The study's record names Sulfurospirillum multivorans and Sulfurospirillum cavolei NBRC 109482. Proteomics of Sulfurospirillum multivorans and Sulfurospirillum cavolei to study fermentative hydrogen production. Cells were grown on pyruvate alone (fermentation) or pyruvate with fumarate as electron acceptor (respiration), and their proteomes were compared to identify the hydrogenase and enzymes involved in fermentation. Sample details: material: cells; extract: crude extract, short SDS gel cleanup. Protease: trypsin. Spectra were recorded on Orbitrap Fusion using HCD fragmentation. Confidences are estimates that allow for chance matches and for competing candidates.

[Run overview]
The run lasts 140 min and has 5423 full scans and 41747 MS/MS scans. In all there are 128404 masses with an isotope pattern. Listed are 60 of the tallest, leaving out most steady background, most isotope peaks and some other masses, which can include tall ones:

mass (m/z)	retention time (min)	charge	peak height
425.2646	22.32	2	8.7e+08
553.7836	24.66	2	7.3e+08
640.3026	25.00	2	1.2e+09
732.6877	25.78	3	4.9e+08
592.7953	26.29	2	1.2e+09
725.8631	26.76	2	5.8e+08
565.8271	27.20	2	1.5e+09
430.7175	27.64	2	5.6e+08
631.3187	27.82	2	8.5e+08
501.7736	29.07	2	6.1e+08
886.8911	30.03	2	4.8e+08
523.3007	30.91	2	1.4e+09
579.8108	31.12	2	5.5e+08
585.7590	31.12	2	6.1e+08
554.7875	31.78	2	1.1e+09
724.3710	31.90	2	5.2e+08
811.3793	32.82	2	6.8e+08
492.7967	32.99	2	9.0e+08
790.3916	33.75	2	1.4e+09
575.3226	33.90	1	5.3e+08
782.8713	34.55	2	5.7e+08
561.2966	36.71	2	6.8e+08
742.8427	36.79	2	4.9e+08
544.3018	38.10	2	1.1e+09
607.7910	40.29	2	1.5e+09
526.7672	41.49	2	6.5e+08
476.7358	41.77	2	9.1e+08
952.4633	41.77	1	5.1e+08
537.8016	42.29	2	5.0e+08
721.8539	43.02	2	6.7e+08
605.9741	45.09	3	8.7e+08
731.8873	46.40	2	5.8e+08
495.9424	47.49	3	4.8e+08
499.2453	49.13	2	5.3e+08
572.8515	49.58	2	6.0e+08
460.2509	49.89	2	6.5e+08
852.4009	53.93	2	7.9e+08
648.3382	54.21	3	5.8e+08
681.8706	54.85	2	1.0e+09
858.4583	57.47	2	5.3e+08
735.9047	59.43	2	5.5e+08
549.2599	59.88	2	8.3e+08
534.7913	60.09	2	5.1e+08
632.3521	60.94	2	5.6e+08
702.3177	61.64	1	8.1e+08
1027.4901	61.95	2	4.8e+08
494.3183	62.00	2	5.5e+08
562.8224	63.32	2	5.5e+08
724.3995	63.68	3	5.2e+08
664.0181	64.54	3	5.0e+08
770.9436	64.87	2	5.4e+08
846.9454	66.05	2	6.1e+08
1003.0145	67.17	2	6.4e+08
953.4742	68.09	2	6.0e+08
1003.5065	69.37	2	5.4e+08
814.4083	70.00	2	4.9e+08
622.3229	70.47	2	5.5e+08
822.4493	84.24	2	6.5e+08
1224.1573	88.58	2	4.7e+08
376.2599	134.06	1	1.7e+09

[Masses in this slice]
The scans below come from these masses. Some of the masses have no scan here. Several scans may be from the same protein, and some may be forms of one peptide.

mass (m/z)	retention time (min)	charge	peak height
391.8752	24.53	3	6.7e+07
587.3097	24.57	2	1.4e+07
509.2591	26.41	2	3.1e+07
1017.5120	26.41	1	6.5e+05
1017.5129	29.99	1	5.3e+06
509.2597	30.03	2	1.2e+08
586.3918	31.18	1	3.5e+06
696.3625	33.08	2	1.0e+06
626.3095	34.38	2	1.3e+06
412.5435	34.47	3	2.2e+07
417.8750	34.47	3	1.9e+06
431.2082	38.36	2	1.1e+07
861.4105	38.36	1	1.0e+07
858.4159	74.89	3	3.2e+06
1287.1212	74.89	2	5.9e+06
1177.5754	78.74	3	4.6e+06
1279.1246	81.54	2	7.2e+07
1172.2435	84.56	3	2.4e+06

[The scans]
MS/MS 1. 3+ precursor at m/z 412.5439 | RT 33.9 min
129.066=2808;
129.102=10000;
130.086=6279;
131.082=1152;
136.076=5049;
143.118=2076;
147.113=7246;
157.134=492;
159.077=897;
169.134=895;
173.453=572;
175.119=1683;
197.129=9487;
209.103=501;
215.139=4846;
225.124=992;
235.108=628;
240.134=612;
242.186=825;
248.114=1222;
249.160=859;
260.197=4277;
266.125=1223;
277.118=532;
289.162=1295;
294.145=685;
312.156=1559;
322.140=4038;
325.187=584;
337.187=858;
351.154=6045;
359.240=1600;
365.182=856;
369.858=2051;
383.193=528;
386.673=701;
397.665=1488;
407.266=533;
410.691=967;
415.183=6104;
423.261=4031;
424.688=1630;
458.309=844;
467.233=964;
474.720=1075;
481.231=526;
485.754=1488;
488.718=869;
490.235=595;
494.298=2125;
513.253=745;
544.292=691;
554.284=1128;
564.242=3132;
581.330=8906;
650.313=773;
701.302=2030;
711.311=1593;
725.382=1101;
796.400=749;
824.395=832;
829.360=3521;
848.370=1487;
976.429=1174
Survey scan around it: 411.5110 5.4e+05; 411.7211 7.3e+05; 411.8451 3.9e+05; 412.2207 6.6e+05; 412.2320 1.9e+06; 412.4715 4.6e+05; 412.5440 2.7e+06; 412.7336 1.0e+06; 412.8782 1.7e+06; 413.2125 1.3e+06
Annotation: y1 +K 147.113; y2 +L 260.197; y3 +F 407.266; y7²⁺ 485.754; y8²⁺ +H 554.284; y8³⁺ 369.858; b2 +GA 129.066; b3 +H 266.125; b7 829.360; b7²⁺ 415.183; b8 +F 976.429; b8²⁺ 488.718; y1-H2O 129.102; y1-NH3 130.086; y2-H2O 242.186; b3-H2O 248.114; int YRED 564.242; imm. Y 136.076
Top hit: GAHYREDFLK
Certainty: 99%
Protein: Fumarate reductase flavoprotein subunit (frdA, A0AA86AJI6)

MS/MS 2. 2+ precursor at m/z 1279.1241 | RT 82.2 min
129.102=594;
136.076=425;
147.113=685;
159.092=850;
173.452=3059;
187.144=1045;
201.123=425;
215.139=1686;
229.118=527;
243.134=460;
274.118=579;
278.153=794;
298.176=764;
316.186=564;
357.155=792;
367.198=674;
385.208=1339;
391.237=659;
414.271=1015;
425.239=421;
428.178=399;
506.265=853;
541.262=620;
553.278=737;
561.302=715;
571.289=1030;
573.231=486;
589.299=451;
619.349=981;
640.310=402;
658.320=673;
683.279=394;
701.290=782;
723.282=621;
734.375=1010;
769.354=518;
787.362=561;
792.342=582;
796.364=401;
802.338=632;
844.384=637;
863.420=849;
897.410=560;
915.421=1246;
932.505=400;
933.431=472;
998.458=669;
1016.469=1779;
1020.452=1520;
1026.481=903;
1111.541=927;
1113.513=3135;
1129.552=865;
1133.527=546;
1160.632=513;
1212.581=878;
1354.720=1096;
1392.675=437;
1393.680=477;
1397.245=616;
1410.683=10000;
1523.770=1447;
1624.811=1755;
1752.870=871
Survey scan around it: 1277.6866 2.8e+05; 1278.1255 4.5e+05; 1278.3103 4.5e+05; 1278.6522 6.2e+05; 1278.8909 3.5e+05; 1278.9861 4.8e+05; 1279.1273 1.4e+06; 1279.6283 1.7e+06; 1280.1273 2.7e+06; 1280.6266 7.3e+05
Annotation: y1 +K 147.113; y2 +M 278.153; y3 +I 391.237; y4 +D 506.265; y5 +L 619.349; y6 +D 734.375; y7 +E 863.420; y8 +Y 1026.481; y9 +S 1113.513; y10 +V 1212.581; y12 +PT 1410.683; y13 +L 1523.770; y14 +T 1624.811; y16 +GA 1752.870; b2 +TL 215.139; b3 +T 316.186; b5 +SW 589.299; b9 933.431; y1-H2O 129.102; y12-H2O 1392.675; b3-H2O 298.176; b4-H2O 385.208; b5-H2O 571.289; b6-H2O 658.320; b7-H2O 787.362; b8-H2O 844.384; b9-H2O 915.421; b10-H2O 1016.469; b11-H2O 1129.552; a2 187.144; a5 561.302; int TV 201.123; int DL 229.118; int SW 274.118; imm. Y 136.076; imm. W 159.092; y12-H2O M+1 1393.680
Top hit: TLTSWSEGATLPTVSYEDLDIMK
Certainty: 99%
Protein: Fumarate reductase flavoprotein subunit (frdA, A0AA86AJI6)

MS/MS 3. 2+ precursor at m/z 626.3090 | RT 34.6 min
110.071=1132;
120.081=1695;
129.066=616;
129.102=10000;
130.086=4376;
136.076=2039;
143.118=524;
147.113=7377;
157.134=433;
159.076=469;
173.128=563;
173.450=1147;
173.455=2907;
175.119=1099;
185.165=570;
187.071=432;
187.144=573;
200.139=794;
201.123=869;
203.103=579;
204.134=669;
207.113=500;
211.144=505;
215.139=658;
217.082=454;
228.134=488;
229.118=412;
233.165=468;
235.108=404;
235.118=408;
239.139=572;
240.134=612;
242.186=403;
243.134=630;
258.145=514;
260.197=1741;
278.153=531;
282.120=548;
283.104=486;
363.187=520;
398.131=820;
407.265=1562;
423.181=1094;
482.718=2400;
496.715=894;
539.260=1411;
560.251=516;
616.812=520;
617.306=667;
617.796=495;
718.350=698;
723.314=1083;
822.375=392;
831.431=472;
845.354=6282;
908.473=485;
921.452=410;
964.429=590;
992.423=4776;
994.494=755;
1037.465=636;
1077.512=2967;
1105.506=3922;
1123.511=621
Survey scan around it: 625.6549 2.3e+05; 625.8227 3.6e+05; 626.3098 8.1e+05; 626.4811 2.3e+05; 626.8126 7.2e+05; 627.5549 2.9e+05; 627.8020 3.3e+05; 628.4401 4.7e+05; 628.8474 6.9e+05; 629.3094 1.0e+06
Compared with scan 1, this peptide measures about 15.99 Da heavier. Shared peaks include that scan's b2, y1, y2 and y3. Moved by the same mass, divided by the ion's charge: scan 1's b3 to 282.120, b7 to 845.354, b7²⁺ to 423.181, b8 to 992.423, b8²⁺ to 496.715.
Annotation: y1 +K 147.113; y2 +L 260.197; y3 +F 407.265; b2 +GA 129.066; b3 +H[+15.9949] 282.120; b7 845.354; b7²⁺ 423.181; b8 +F 992.423; b8²⁺ 496.715; b9 +L 1105.506; y1-H2O 129.102; y1-NH3 130.086; y2-H2O 242.186; a8 964.429; a9 1077.512; parent-H2O²⁺ 617.306; parent-NH3²⁺ 617.796; imm. H 110.071; imm. F 120.081; imm. Y 136.076
Top hit: GAH[+15.9949]YREDFLK
Certainty: 90%
Protein: Fumarate reductase flavoprotein subunit (frdA, A0AA86AJI6)

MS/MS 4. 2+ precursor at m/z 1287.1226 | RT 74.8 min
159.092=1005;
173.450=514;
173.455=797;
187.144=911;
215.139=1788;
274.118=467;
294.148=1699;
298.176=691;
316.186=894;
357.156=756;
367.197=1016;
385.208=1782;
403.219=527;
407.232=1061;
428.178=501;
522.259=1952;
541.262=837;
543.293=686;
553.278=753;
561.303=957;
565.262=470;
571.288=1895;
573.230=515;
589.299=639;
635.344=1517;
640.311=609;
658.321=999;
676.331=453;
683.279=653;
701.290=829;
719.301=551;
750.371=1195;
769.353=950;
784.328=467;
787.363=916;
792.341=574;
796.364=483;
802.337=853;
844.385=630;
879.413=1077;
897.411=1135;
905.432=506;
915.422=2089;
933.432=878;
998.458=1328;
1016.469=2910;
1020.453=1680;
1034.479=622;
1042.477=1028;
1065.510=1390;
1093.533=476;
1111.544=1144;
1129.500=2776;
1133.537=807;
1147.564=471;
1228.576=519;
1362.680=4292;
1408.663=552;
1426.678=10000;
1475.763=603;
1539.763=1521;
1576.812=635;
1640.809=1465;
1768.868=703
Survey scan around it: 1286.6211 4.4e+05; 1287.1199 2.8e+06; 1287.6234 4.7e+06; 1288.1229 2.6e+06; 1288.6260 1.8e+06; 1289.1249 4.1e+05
Against scan 2, this peptide measures about 16.00 Da heavier. The peaks in common include that scan's b2, b3, b5 and b9. Shifted by that mass: that scan's y2 to 294.148, y3 to 407.232, y4 to 522.259, y5 to 635.344, y6 to 750.371.
Annotation: y2 +M[+15.9949]K 294.148; y3 +I 407.232; y4 +D 522.259; y5 +L 635.344; y6 +D 750.371; y7 +E 879.413; y8 +Y 1042.477; y9 +S 1129.500; y10 +V 1228.576; y12 +PT 1426.678; y13 +L 1539.763; y14 +T 1640.809; y16 +GA 1768.868; b2 +TL 215.139; b3 +T 316.186; b4 +S 403.219; b5 +W 589.299; b6 +S 676.331; b9 +EGA 933.432; b10 +T 1034.479; b11 +L 1147.564; y9-CH4SO 1065.510; y12-CH4SO 1362.680; y12-H2O 1408.663; y13-CH4SO 1475.763; y14-CH4SO 1576.812; b3-H2O 298.176; b4-H2O 385.208; b5-H2O 571.288; b6-H2O 658.321; b7-H2O 787.363; b8-H2O 844.385; b9-H2O 915.422; b10-H2O 1016.469; a2 187.144; a5 561.303; a9 905.432; int SW 274.118; imm. W 159.092
Top hit: TLTSWSEGATLPTVSYEDLDIM[+15.9949]K
Certainty: 99%
Protein: Fumarate reductase flavoprotein subunit (frdA, A0AA86AJI6)

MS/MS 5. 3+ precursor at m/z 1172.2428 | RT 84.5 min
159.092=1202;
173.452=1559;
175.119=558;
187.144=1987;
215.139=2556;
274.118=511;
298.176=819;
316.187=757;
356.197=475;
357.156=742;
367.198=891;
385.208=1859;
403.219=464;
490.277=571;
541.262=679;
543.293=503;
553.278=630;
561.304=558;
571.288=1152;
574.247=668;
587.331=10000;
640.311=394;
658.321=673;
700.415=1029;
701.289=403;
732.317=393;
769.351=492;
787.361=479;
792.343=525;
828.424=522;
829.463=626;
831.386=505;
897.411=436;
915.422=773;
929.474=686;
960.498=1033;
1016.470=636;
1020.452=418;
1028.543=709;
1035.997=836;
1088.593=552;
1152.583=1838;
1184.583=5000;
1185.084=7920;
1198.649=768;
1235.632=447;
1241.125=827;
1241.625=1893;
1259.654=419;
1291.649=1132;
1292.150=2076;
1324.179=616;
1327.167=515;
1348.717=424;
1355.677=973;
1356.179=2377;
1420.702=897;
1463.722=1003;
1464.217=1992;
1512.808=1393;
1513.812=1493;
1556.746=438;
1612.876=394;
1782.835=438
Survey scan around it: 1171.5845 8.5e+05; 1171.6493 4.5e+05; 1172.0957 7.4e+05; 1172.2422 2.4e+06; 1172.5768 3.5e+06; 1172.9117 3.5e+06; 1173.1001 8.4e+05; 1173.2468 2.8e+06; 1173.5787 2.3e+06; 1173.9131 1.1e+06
Compared with scan 4, this peptide measures about 941.48 Da heavier. Recurring here: that scan's b2, b3 and b4. Moved by the same mass: scan 4's y2 to 1235.632 (y10 here), y3 to 1348.717 (y11 here).
Annotation: y1 +R 175.119; y4 +PAF 490.277; y5 +P 587.331; y6 +I 700.415; y7 +E 829.463; y8 +M 960.498; y9 +K 1088.593; y10 +M[+15.9949] 1235.632; y11 +I 1348.717; y17²⁺ 1035.997; y20²⁺ +PTV 1184.583; y21²⁺ +L 1241.125; y22²⁺ +T 1291.649; y23²⁺ +A 1327.167; y24²⁺ +G 1355.677; y27²⁺ +WSE 1556.746; b2 +TL 215.139; b3 +T 316.187; b4 +S 403.219; y20-CH4SO²⁺ 1152.583; y22-CH4SO²⁺ 1259.654; b3-H2O 298.176; b4-H2O 385.208; b5-H2O 571.288; b6-H2O 658.321; b7-H2O 787.361; b9-H2O 915.422; b10-H2O 1016.470; a2 187.144; int SW 274.118; imm. W 159.092; y20²⁺ M+1 1185.084; y21²⁺ M+1 1241.625; y22²⁺ M+1 1292.150; y24²⁺ M+1 1356.179
Top hit: TLTSWSEGATLPTVSYEDLDIM[+15.9949]KMEIPPAFR
Certainty: 99%
Protein: Fumarate reductase flavoprotein subunit (frdA, A0AA86AJI6)
Probable co-eluting peptide: ASSDNVSAVGGSLGIVTGQYYGLK, charge 2, m/z 1172.10; its peaks: b6 574.247; b8 732.317; y7 828.424; b9 831.386; y8 929.474; y9 1028.543; y11 1198.649; y15 1512.808

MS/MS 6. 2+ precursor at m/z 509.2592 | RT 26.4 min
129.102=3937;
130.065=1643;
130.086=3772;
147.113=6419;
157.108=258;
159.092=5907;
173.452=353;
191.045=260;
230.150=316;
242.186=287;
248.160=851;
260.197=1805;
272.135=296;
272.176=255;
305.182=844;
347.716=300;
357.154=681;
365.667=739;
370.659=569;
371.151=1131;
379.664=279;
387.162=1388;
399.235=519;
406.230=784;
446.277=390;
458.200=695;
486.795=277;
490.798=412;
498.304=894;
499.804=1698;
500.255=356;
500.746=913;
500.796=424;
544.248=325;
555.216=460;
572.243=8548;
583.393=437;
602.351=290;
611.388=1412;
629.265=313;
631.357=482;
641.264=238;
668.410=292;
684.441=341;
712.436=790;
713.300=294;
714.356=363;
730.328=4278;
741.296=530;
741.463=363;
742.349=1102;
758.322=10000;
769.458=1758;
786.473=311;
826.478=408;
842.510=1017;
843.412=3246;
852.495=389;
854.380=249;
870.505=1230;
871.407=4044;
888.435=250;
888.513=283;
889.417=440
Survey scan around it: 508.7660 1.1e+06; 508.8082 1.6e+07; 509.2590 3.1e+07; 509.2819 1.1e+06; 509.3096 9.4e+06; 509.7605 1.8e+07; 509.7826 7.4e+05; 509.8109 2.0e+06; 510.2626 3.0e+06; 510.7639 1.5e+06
Annotation: y1 +K 147.113; y2 +L 260.197; y3 +W 446.277; y5 +AN 631.357; b2 +RD 272.135; b3 +D 387.162; b4 +A 458.200; b5 +N 572.243; b6 +W 758.322; b6²⁺ 379.664; b7 +L 871.407; y1-H2O 129.102; y1-NH3 130.086; y2-H2O 242.186; b5-NH3 555.216; b6-NH3 741.296; b6-H2O²⁺ 370.659; b6-NH3²⁺ 371.151; b7-NH3 854.380; a5 544.248; a6 730.328; a7 843.412; parent-H2O²⁺ 500.255; parent-NH3²⁺ 500.746; imm. W 159.092
Top hit: RDDANWLK
Certainty: 99%
Protein: Fumarate reductase flavoprotein subunit (frdA, A0AA86AJI6)
Probable co-eluting peptide: RLEVLTGTK, charge 2, m/z 508.81; its peaks: y2 248.160; y3 305.182; b3 399.235; y4 406.230; b4 498.304; b5 611.388; b6 712.436; b7 769.458; b8 870.505

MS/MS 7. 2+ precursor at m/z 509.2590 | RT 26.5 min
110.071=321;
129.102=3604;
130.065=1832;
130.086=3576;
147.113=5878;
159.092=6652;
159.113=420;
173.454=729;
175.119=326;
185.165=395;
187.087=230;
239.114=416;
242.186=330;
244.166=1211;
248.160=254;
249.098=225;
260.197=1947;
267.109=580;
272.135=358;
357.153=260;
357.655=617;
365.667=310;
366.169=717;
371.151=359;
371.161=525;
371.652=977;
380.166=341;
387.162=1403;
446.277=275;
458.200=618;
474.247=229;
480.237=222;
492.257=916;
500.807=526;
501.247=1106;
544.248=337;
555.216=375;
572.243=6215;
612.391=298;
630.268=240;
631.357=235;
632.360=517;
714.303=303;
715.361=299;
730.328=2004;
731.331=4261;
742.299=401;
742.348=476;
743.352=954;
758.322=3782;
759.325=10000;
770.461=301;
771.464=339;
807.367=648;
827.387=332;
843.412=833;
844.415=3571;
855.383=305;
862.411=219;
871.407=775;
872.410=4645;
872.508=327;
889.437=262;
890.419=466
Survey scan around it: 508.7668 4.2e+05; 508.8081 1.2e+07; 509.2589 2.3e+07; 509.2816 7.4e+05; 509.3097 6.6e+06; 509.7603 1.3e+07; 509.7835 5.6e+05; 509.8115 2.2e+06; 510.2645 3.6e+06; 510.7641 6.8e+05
Same precursor as scan 6 and at about the same time. The peaks in common include scan 6's b4, b5, b6, b7, y1, y2, y3 and y5.
Annotation: y1 +K 147.113; y2 +L 260.197; y3 +W 446.277; y5 +AN 631.357; b2 +RD 272.135; b3 +D 387.162; b4 +A 458.200; b5 +N 572.243; b6 +W 758.322; b7 +L 871.407; y1-H2O 129.102; y1-NH3 130.086; y2-H2O 242.186; b5-NH3 555.216; b6-NH3²⁺ 371.151; a5 544.248; a6 730.328; a7 843.412; imm. W 159.092
Top hit: RDDANWLK
Certainty: 99%
Protein: Fumarate reductase flavoprotein subunit (frdA, A0AA86AJI6)

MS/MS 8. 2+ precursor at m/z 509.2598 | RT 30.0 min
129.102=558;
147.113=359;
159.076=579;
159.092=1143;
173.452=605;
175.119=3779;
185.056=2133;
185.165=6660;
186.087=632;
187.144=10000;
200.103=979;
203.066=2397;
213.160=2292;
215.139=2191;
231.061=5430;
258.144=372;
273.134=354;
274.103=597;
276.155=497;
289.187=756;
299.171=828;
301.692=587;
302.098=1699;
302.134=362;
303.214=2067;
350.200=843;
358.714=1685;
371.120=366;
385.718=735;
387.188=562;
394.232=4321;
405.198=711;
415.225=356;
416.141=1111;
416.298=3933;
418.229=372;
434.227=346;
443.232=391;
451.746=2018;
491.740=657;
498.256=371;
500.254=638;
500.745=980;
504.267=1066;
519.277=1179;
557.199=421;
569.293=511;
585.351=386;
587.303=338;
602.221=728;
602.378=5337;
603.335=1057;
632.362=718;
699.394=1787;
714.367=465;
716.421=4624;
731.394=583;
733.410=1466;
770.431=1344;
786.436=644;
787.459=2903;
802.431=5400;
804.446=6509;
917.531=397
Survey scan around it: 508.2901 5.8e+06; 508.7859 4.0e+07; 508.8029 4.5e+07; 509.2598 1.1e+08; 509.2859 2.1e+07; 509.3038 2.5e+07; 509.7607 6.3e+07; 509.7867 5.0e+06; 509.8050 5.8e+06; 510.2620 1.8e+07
Annotation: y1 +R 175.119; y2 +K 303.214; y3 +L 416.298; y4 +W 602.378; y4²⁺ 301.692; y5 +N 716.421; y5²⁺ 358.714; y6 +A 787.459; y6²⁺ 394.232; y7²⁺ +D 451.746; b2 +DD 231.061; b3 +A 302.098; b4 +N 416.141; b5 +W 602.221; y4-NH3 585.351; y5-NH3 699.394; y5-NH3²⁺ 350.200; y6-NH3 770.431; y6-NH3²⁺ 385.718; y7-NH3²⁺ 443.232; a2 203.066; a3 274.103; parent-H2O²⁺ 500.254; parent-NH3²⁺ 500.745; int AN 186.087; imm. W 159.092
Top hit: DDANWLKR
Certainty: 99%
Protein: Fumarate reductase flavoprotein subunit (frdA, A0AA86AJI6)
Probable co-eluting peptide: VIATITEAAK, charge 2, m/z 508.80; its peaks: y1 147.113; b2 213.160; y3 289.187; y4 418.229; y5 519.277; y6 632.362; y7 733.410; y8 804.446; y9 917.531

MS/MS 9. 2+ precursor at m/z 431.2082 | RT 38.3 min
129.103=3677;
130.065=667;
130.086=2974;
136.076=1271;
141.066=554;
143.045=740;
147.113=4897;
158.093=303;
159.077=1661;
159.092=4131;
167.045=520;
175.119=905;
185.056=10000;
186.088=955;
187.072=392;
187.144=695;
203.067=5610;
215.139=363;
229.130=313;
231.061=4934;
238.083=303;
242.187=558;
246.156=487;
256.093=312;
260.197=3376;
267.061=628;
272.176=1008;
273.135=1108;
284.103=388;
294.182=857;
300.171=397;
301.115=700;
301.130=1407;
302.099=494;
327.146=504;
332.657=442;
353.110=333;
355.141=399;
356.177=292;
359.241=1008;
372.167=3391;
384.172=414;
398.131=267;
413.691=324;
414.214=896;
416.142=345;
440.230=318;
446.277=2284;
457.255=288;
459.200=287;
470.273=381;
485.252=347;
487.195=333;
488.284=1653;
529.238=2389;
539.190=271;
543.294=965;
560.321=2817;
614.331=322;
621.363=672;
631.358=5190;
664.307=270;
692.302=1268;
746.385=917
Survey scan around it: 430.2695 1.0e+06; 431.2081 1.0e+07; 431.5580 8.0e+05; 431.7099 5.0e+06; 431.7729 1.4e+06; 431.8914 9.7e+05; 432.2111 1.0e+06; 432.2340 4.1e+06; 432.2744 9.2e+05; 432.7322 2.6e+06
Against scan 7, the neutral mass is about 156.10 Da lighter. Shared peaks include scan 7's y1, y2, y3 and y5. Shifted by that mass: scan 7's b3 to 231.061 (b2 here), b4 to 302.099 (b3 here), b5 to 416.142 (b4 here).
Annotation: y1 +K 147.113; y2 +L 260.197; y3 +W 446.277; y4 +N 560.321; y5 +A 631.358; y6 +D 746.385; b2 +DD 231.061; b3 +A 302.099; b4 +N 416.142; y1-H2O 129.103; y1-NH3 130.086; y2-H2O 242.187; y4-NH3 543.294; y5-NH3 614.331; b4-H2O 398.131; a2 203.067; int AN-CO 158.093; int DA-CO 159.077; int AN 186.088; int DA 187.072; int WL-CO 272.176; int NW-CO 273.135; int WL 300.171; int DAN 301.115; int NW 301.130; int ANW 372.167; int NWL 414.214; int ANWL 485.252; int DANW 487.195; imm. W 159.092
Top hit: DDANWLK
Certainty: 99%
Protein: Fumarate reductase flavoprotein subunit (frdA, A0AA86AJI6)

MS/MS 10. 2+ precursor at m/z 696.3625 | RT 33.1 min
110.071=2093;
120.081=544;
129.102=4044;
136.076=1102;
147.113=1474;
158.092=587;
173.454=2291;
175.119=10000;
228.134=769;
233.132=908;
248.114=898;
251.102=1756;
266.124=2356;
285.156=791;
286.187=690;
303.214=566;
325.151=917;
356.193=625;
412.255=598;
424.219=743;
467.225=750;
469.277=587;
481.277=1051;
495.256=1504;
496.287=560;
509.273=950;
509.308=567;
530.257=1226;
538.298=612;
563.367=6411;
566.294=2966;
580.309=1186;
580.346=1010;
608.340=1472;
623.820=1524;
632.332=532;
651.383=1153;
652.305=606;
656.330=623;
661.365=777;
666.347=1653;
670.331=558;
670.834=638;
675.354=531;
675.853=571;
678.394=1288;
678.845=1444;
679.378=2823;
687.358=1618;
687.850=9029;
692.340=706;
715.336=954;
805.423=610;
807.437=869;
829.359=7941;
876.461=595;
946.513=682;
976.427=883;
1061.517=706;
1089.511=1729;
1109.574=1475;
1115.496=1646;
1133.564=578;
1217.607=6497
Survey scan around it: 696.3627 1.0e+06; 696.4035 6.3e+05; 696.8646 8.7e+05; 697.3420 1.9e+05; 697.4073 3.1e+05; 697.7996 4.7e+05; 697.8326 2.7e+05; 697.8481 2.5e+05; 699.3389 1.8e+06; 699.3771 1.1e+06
Relative to scan 1, the neutral mass is about 156.10 Da heavier. Shared peaks include that scan's b3, b7 and b8. Shifted by that mass, divided by the ion's charge: that scan's y1 to 303.214 (y2 here), y3 to 563.367 (y4 here), y8²⁺ to 632.332 (y9²⁺ here).
Annotation: y1 +R 175.119; y2 +K 303.214; y4 +FL 563.367; y5 +D 678.394; y6 +E 807.437; y9²⁺ +HYR 632.332; b3 +GAH 266.124; b7 829.359; b8 +F 976.427; b9 +L 1089.511; b10 +K 1217.607; y1-NH3 158.092; y2-NH3 286.187; y5-NH3 661.365; y7-NH3 946.513; y8-NH3 1109.574; y9-NH3²⁺ 623.820; b3-H2O 248.114; a9 1061.517; parent-H2O²⁺ 687.358; parent-NH3²⁺ 687.850; imm. H 110.071; imm. F 120.081; imm. Y 136.076
Top hit: GAHYREDFLKR
Certainty: 99%
Protein: Fumarate reductase flavoprotein subunit (frdA, A0AA86AJI6)

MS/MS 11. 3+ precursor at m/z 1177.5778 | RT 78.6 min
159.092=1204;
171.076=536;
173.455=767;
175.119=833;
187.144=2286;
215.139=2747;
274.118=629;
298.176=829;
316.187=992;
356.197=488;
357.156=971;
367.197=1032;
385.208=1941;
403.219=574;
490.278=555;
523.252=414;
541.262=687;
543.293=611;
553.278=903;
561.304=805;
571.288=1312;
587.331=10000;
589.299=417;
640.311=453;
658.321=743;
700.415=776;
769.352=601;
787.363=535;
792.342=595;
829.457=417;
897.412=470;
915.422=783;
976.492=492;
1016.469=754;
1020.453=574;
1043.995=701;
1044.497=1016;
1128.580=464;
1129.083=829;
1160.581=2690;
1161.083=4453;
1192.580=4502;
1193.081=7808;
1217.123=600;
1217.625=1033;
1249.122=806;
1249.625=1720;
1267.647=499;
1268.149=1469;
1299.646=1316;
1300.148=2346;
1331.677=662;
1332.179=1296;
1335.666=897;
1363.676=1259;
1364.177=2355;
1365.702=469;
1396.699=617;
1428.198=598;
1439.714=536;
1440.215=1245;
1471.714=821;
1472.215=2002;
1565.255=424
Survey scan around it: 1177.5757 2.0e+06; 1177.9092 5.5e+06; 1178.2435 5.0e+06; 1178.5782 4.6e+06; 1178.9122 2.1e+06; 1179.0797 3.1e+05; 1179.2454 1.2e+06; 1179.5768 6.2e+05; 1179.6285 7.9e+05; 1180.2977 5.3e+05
Relative to scan 5, the neutral mass is about 16.01 Da heavier. Recurring here: scan 5's b2, b3, b4, y1, y4, y5, y6 and y7. Moved by the same mass, divided by the ion's charge: scan 5's y8 to 976.492, y17²⁺ to 1043.995, y20²⁺ to 1192.580, y21²⁺ to 1249.122, y22²⁺ to 1299.646.
Annotation: y1 +R 175.119; y4 +PAF 490.278; y5 +P 587.331; y6 +I 700.415; y7 +E 829.457; y8 +M[+15.9949] 976.492; y17²⁺ 1043.995; y20²⁺ +PTV 1192.580; y21²⁺ +L 1249.122; y22²⁺ +T 1299.646; y24²⁺ +GA 1363.676; y25²⁺ +E 1428.198; y26²⁺ +S 1471.714; b2 +TL 215.139; b3 +T 316.187; b4 +S 403.219; b5 +W 589.299; y20-CH4SO²⁺ 1160.581; y21-CH4SO²⁺ 1217.123; y22-CH4SO²⁺ 1267.647; y24-CH4SO²⁺ 1331.677; y26-CH4SO²⁺ 1439.714; b3-H2O 298.176; b4-H2O 385.208; b5-H2O 571.288; b6-H2O 658.321; b7-H2O 787.363; b9-H2O 915.422; b10-H2O 1016.469; a2 187.144; a5 561.304; int SW 274.118; imm. W 159.092; y17²⁺ M+1 1044.497; y20-CH4SO²⁺ M+1 1161.083; y20²⁺ M+1 1193.081; y21-CH4SO²⁺ M+1 1217.625; y21²⁺ M+1 1249.625; y22-CH4SO²⁺ M+1 1268.149; y22²⁺ M+1 1300.148; y24-CH4SO²⁺ M+1 1332.179; y24²⁺ M+1 1364.177; y26-CH4SO²⁺ M+1 1440.215; y26²⁺ M+1 1472.215
Top hit: TLTSWSEGATLPTVSYEDLDIM[+15.9949]KM[+15.9949]EIPPAFR
Certainty: 99%
Protein: Fumarate reductase flavoprotein subunit (frdA, A0AA86AJI6)

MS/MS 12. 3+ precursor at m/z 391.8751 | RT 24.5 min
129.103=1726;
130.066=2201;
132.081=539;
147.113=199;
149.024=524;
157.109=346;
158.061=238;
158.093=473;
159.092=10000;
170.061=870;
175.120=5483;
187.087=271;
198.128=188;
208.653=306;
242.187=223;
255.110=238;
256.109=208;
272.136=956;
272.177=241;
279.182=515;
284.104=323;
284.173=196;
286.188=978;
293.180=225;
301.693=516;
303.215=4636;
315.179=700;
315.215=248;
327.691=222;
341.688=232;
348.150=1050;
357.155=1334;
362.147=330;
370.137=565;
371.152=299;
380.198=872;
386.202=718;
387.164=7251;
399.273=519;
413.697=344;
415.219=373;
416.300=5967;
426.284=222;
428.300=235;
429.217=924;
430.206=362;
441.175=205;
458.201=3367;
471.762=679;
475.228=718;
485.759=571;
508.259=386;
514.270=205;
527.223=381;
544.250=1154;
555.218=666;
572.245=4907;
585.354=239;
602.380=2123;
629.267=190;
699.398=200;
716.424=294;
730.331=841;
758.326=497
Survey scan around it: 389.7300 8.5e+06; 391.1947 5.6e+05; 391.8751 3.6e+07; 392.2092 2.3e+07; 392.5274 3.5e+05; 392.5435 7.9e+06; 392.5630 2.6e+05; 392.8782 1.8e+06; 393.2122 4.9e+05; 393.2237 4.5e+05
Against scan 8, this peptide measures about 156.10 Da heavier. Recurring here: that scan's y1, y2, y3, y4, y4²⁺ and y5. Shifted by that mass: that scan's b2 to 387.164 (b3 here), b3 to 458.201 (b4 here), b4 to 572.245 (b5 here), b5 to 758.326 (b6 here).
Annotation: y1 +R 175.120; y2 +K 303.215; y3 +L 416.300; y3²⁺ 208.653; y4 +W 602.380; y4²⁺ 301.693; y5 +N 716.424; b2 +RD 272.136; b3 +D 387.164; b4 +A 458.201; b5 +N 572.245; b6 +W 758.326; y1-H2O 157.109; y1-NH3 158.093; y2-NH3 286.188; y3-NH3 399.273; y4-NH3 585.354; y4-NH3²⁺ 293.180; y5-NH3 699.398; b2-NH3 255.110; b3-NH3 370.137; b4-NH3 441.175; b5-NH3 555.218; b6-NH3²⁺ 371.152; a4 430.206; a5 544.250; a6 730.331; parent-NH3³⁺ 386.202; int LK 242.187; imm. W 159.092
Top hit: RDDANWLKR
Certainty: 99%
Protein: Fumarate reductase flavoprotein subunit (frdA, A0AA86AJI6)

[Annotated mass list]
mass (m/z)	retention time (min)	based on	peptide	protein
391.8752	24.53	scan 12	RDDANWLKR	frdA
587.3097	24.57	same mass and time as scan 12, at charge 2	RDDANWLKR	frdA
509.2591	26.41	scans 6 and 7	RDDANWLK	frdA
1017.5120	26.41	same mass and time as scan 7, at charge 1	RDDANWLK	frdA
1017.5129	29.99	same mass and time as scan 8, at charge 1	DDANWLKR	frdA
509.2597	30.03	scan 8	DDANWLKR	frdA
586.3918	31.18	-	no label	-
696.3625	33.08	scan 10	GAHYREDFLKR	frdA
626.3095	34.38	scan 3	GAH[+15.9949]YREDFLK	frdA
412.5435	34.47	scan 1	GAHYREDFLK	frdA
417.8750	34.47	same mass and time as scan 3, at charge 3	GAH[+15.9949]YREDFLK	frdA
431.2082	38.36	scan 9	DDANWLK	frdA
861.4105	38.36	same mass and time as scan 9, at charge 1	DDANWLK	frdA
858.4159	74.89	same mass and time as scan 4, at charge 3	TLTSWSEGATLPTVSYEDLDIM[+15.9949]K	frdA
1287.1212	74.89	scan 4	TLTSWSEGATLPTVSYEDLDIM[+15.9949]K	frdA
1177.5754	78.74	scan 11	TLTSWSEGATLPTVSYEDLDIM[+15.9949]KM[+15.9949]EIPPAFR	frdA
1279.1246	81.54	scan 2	TLTSWSEGATLPTVSYEDLDIMK	frdA
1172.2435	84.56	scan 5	TLTSWSEGATLPTVSYEDLDIM[+15.9949]KMEIPPAFR	frdA

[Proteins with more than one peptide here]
- Scans 1, 2, 3, 4, 5, 6, 7, 8, 9, 10, 11 and 12: 8 peptides of Fumarate reductase flavoprotein subunit (frdA, A0AA86AJI6). These scans cover residues 550-599 of its 661 residues.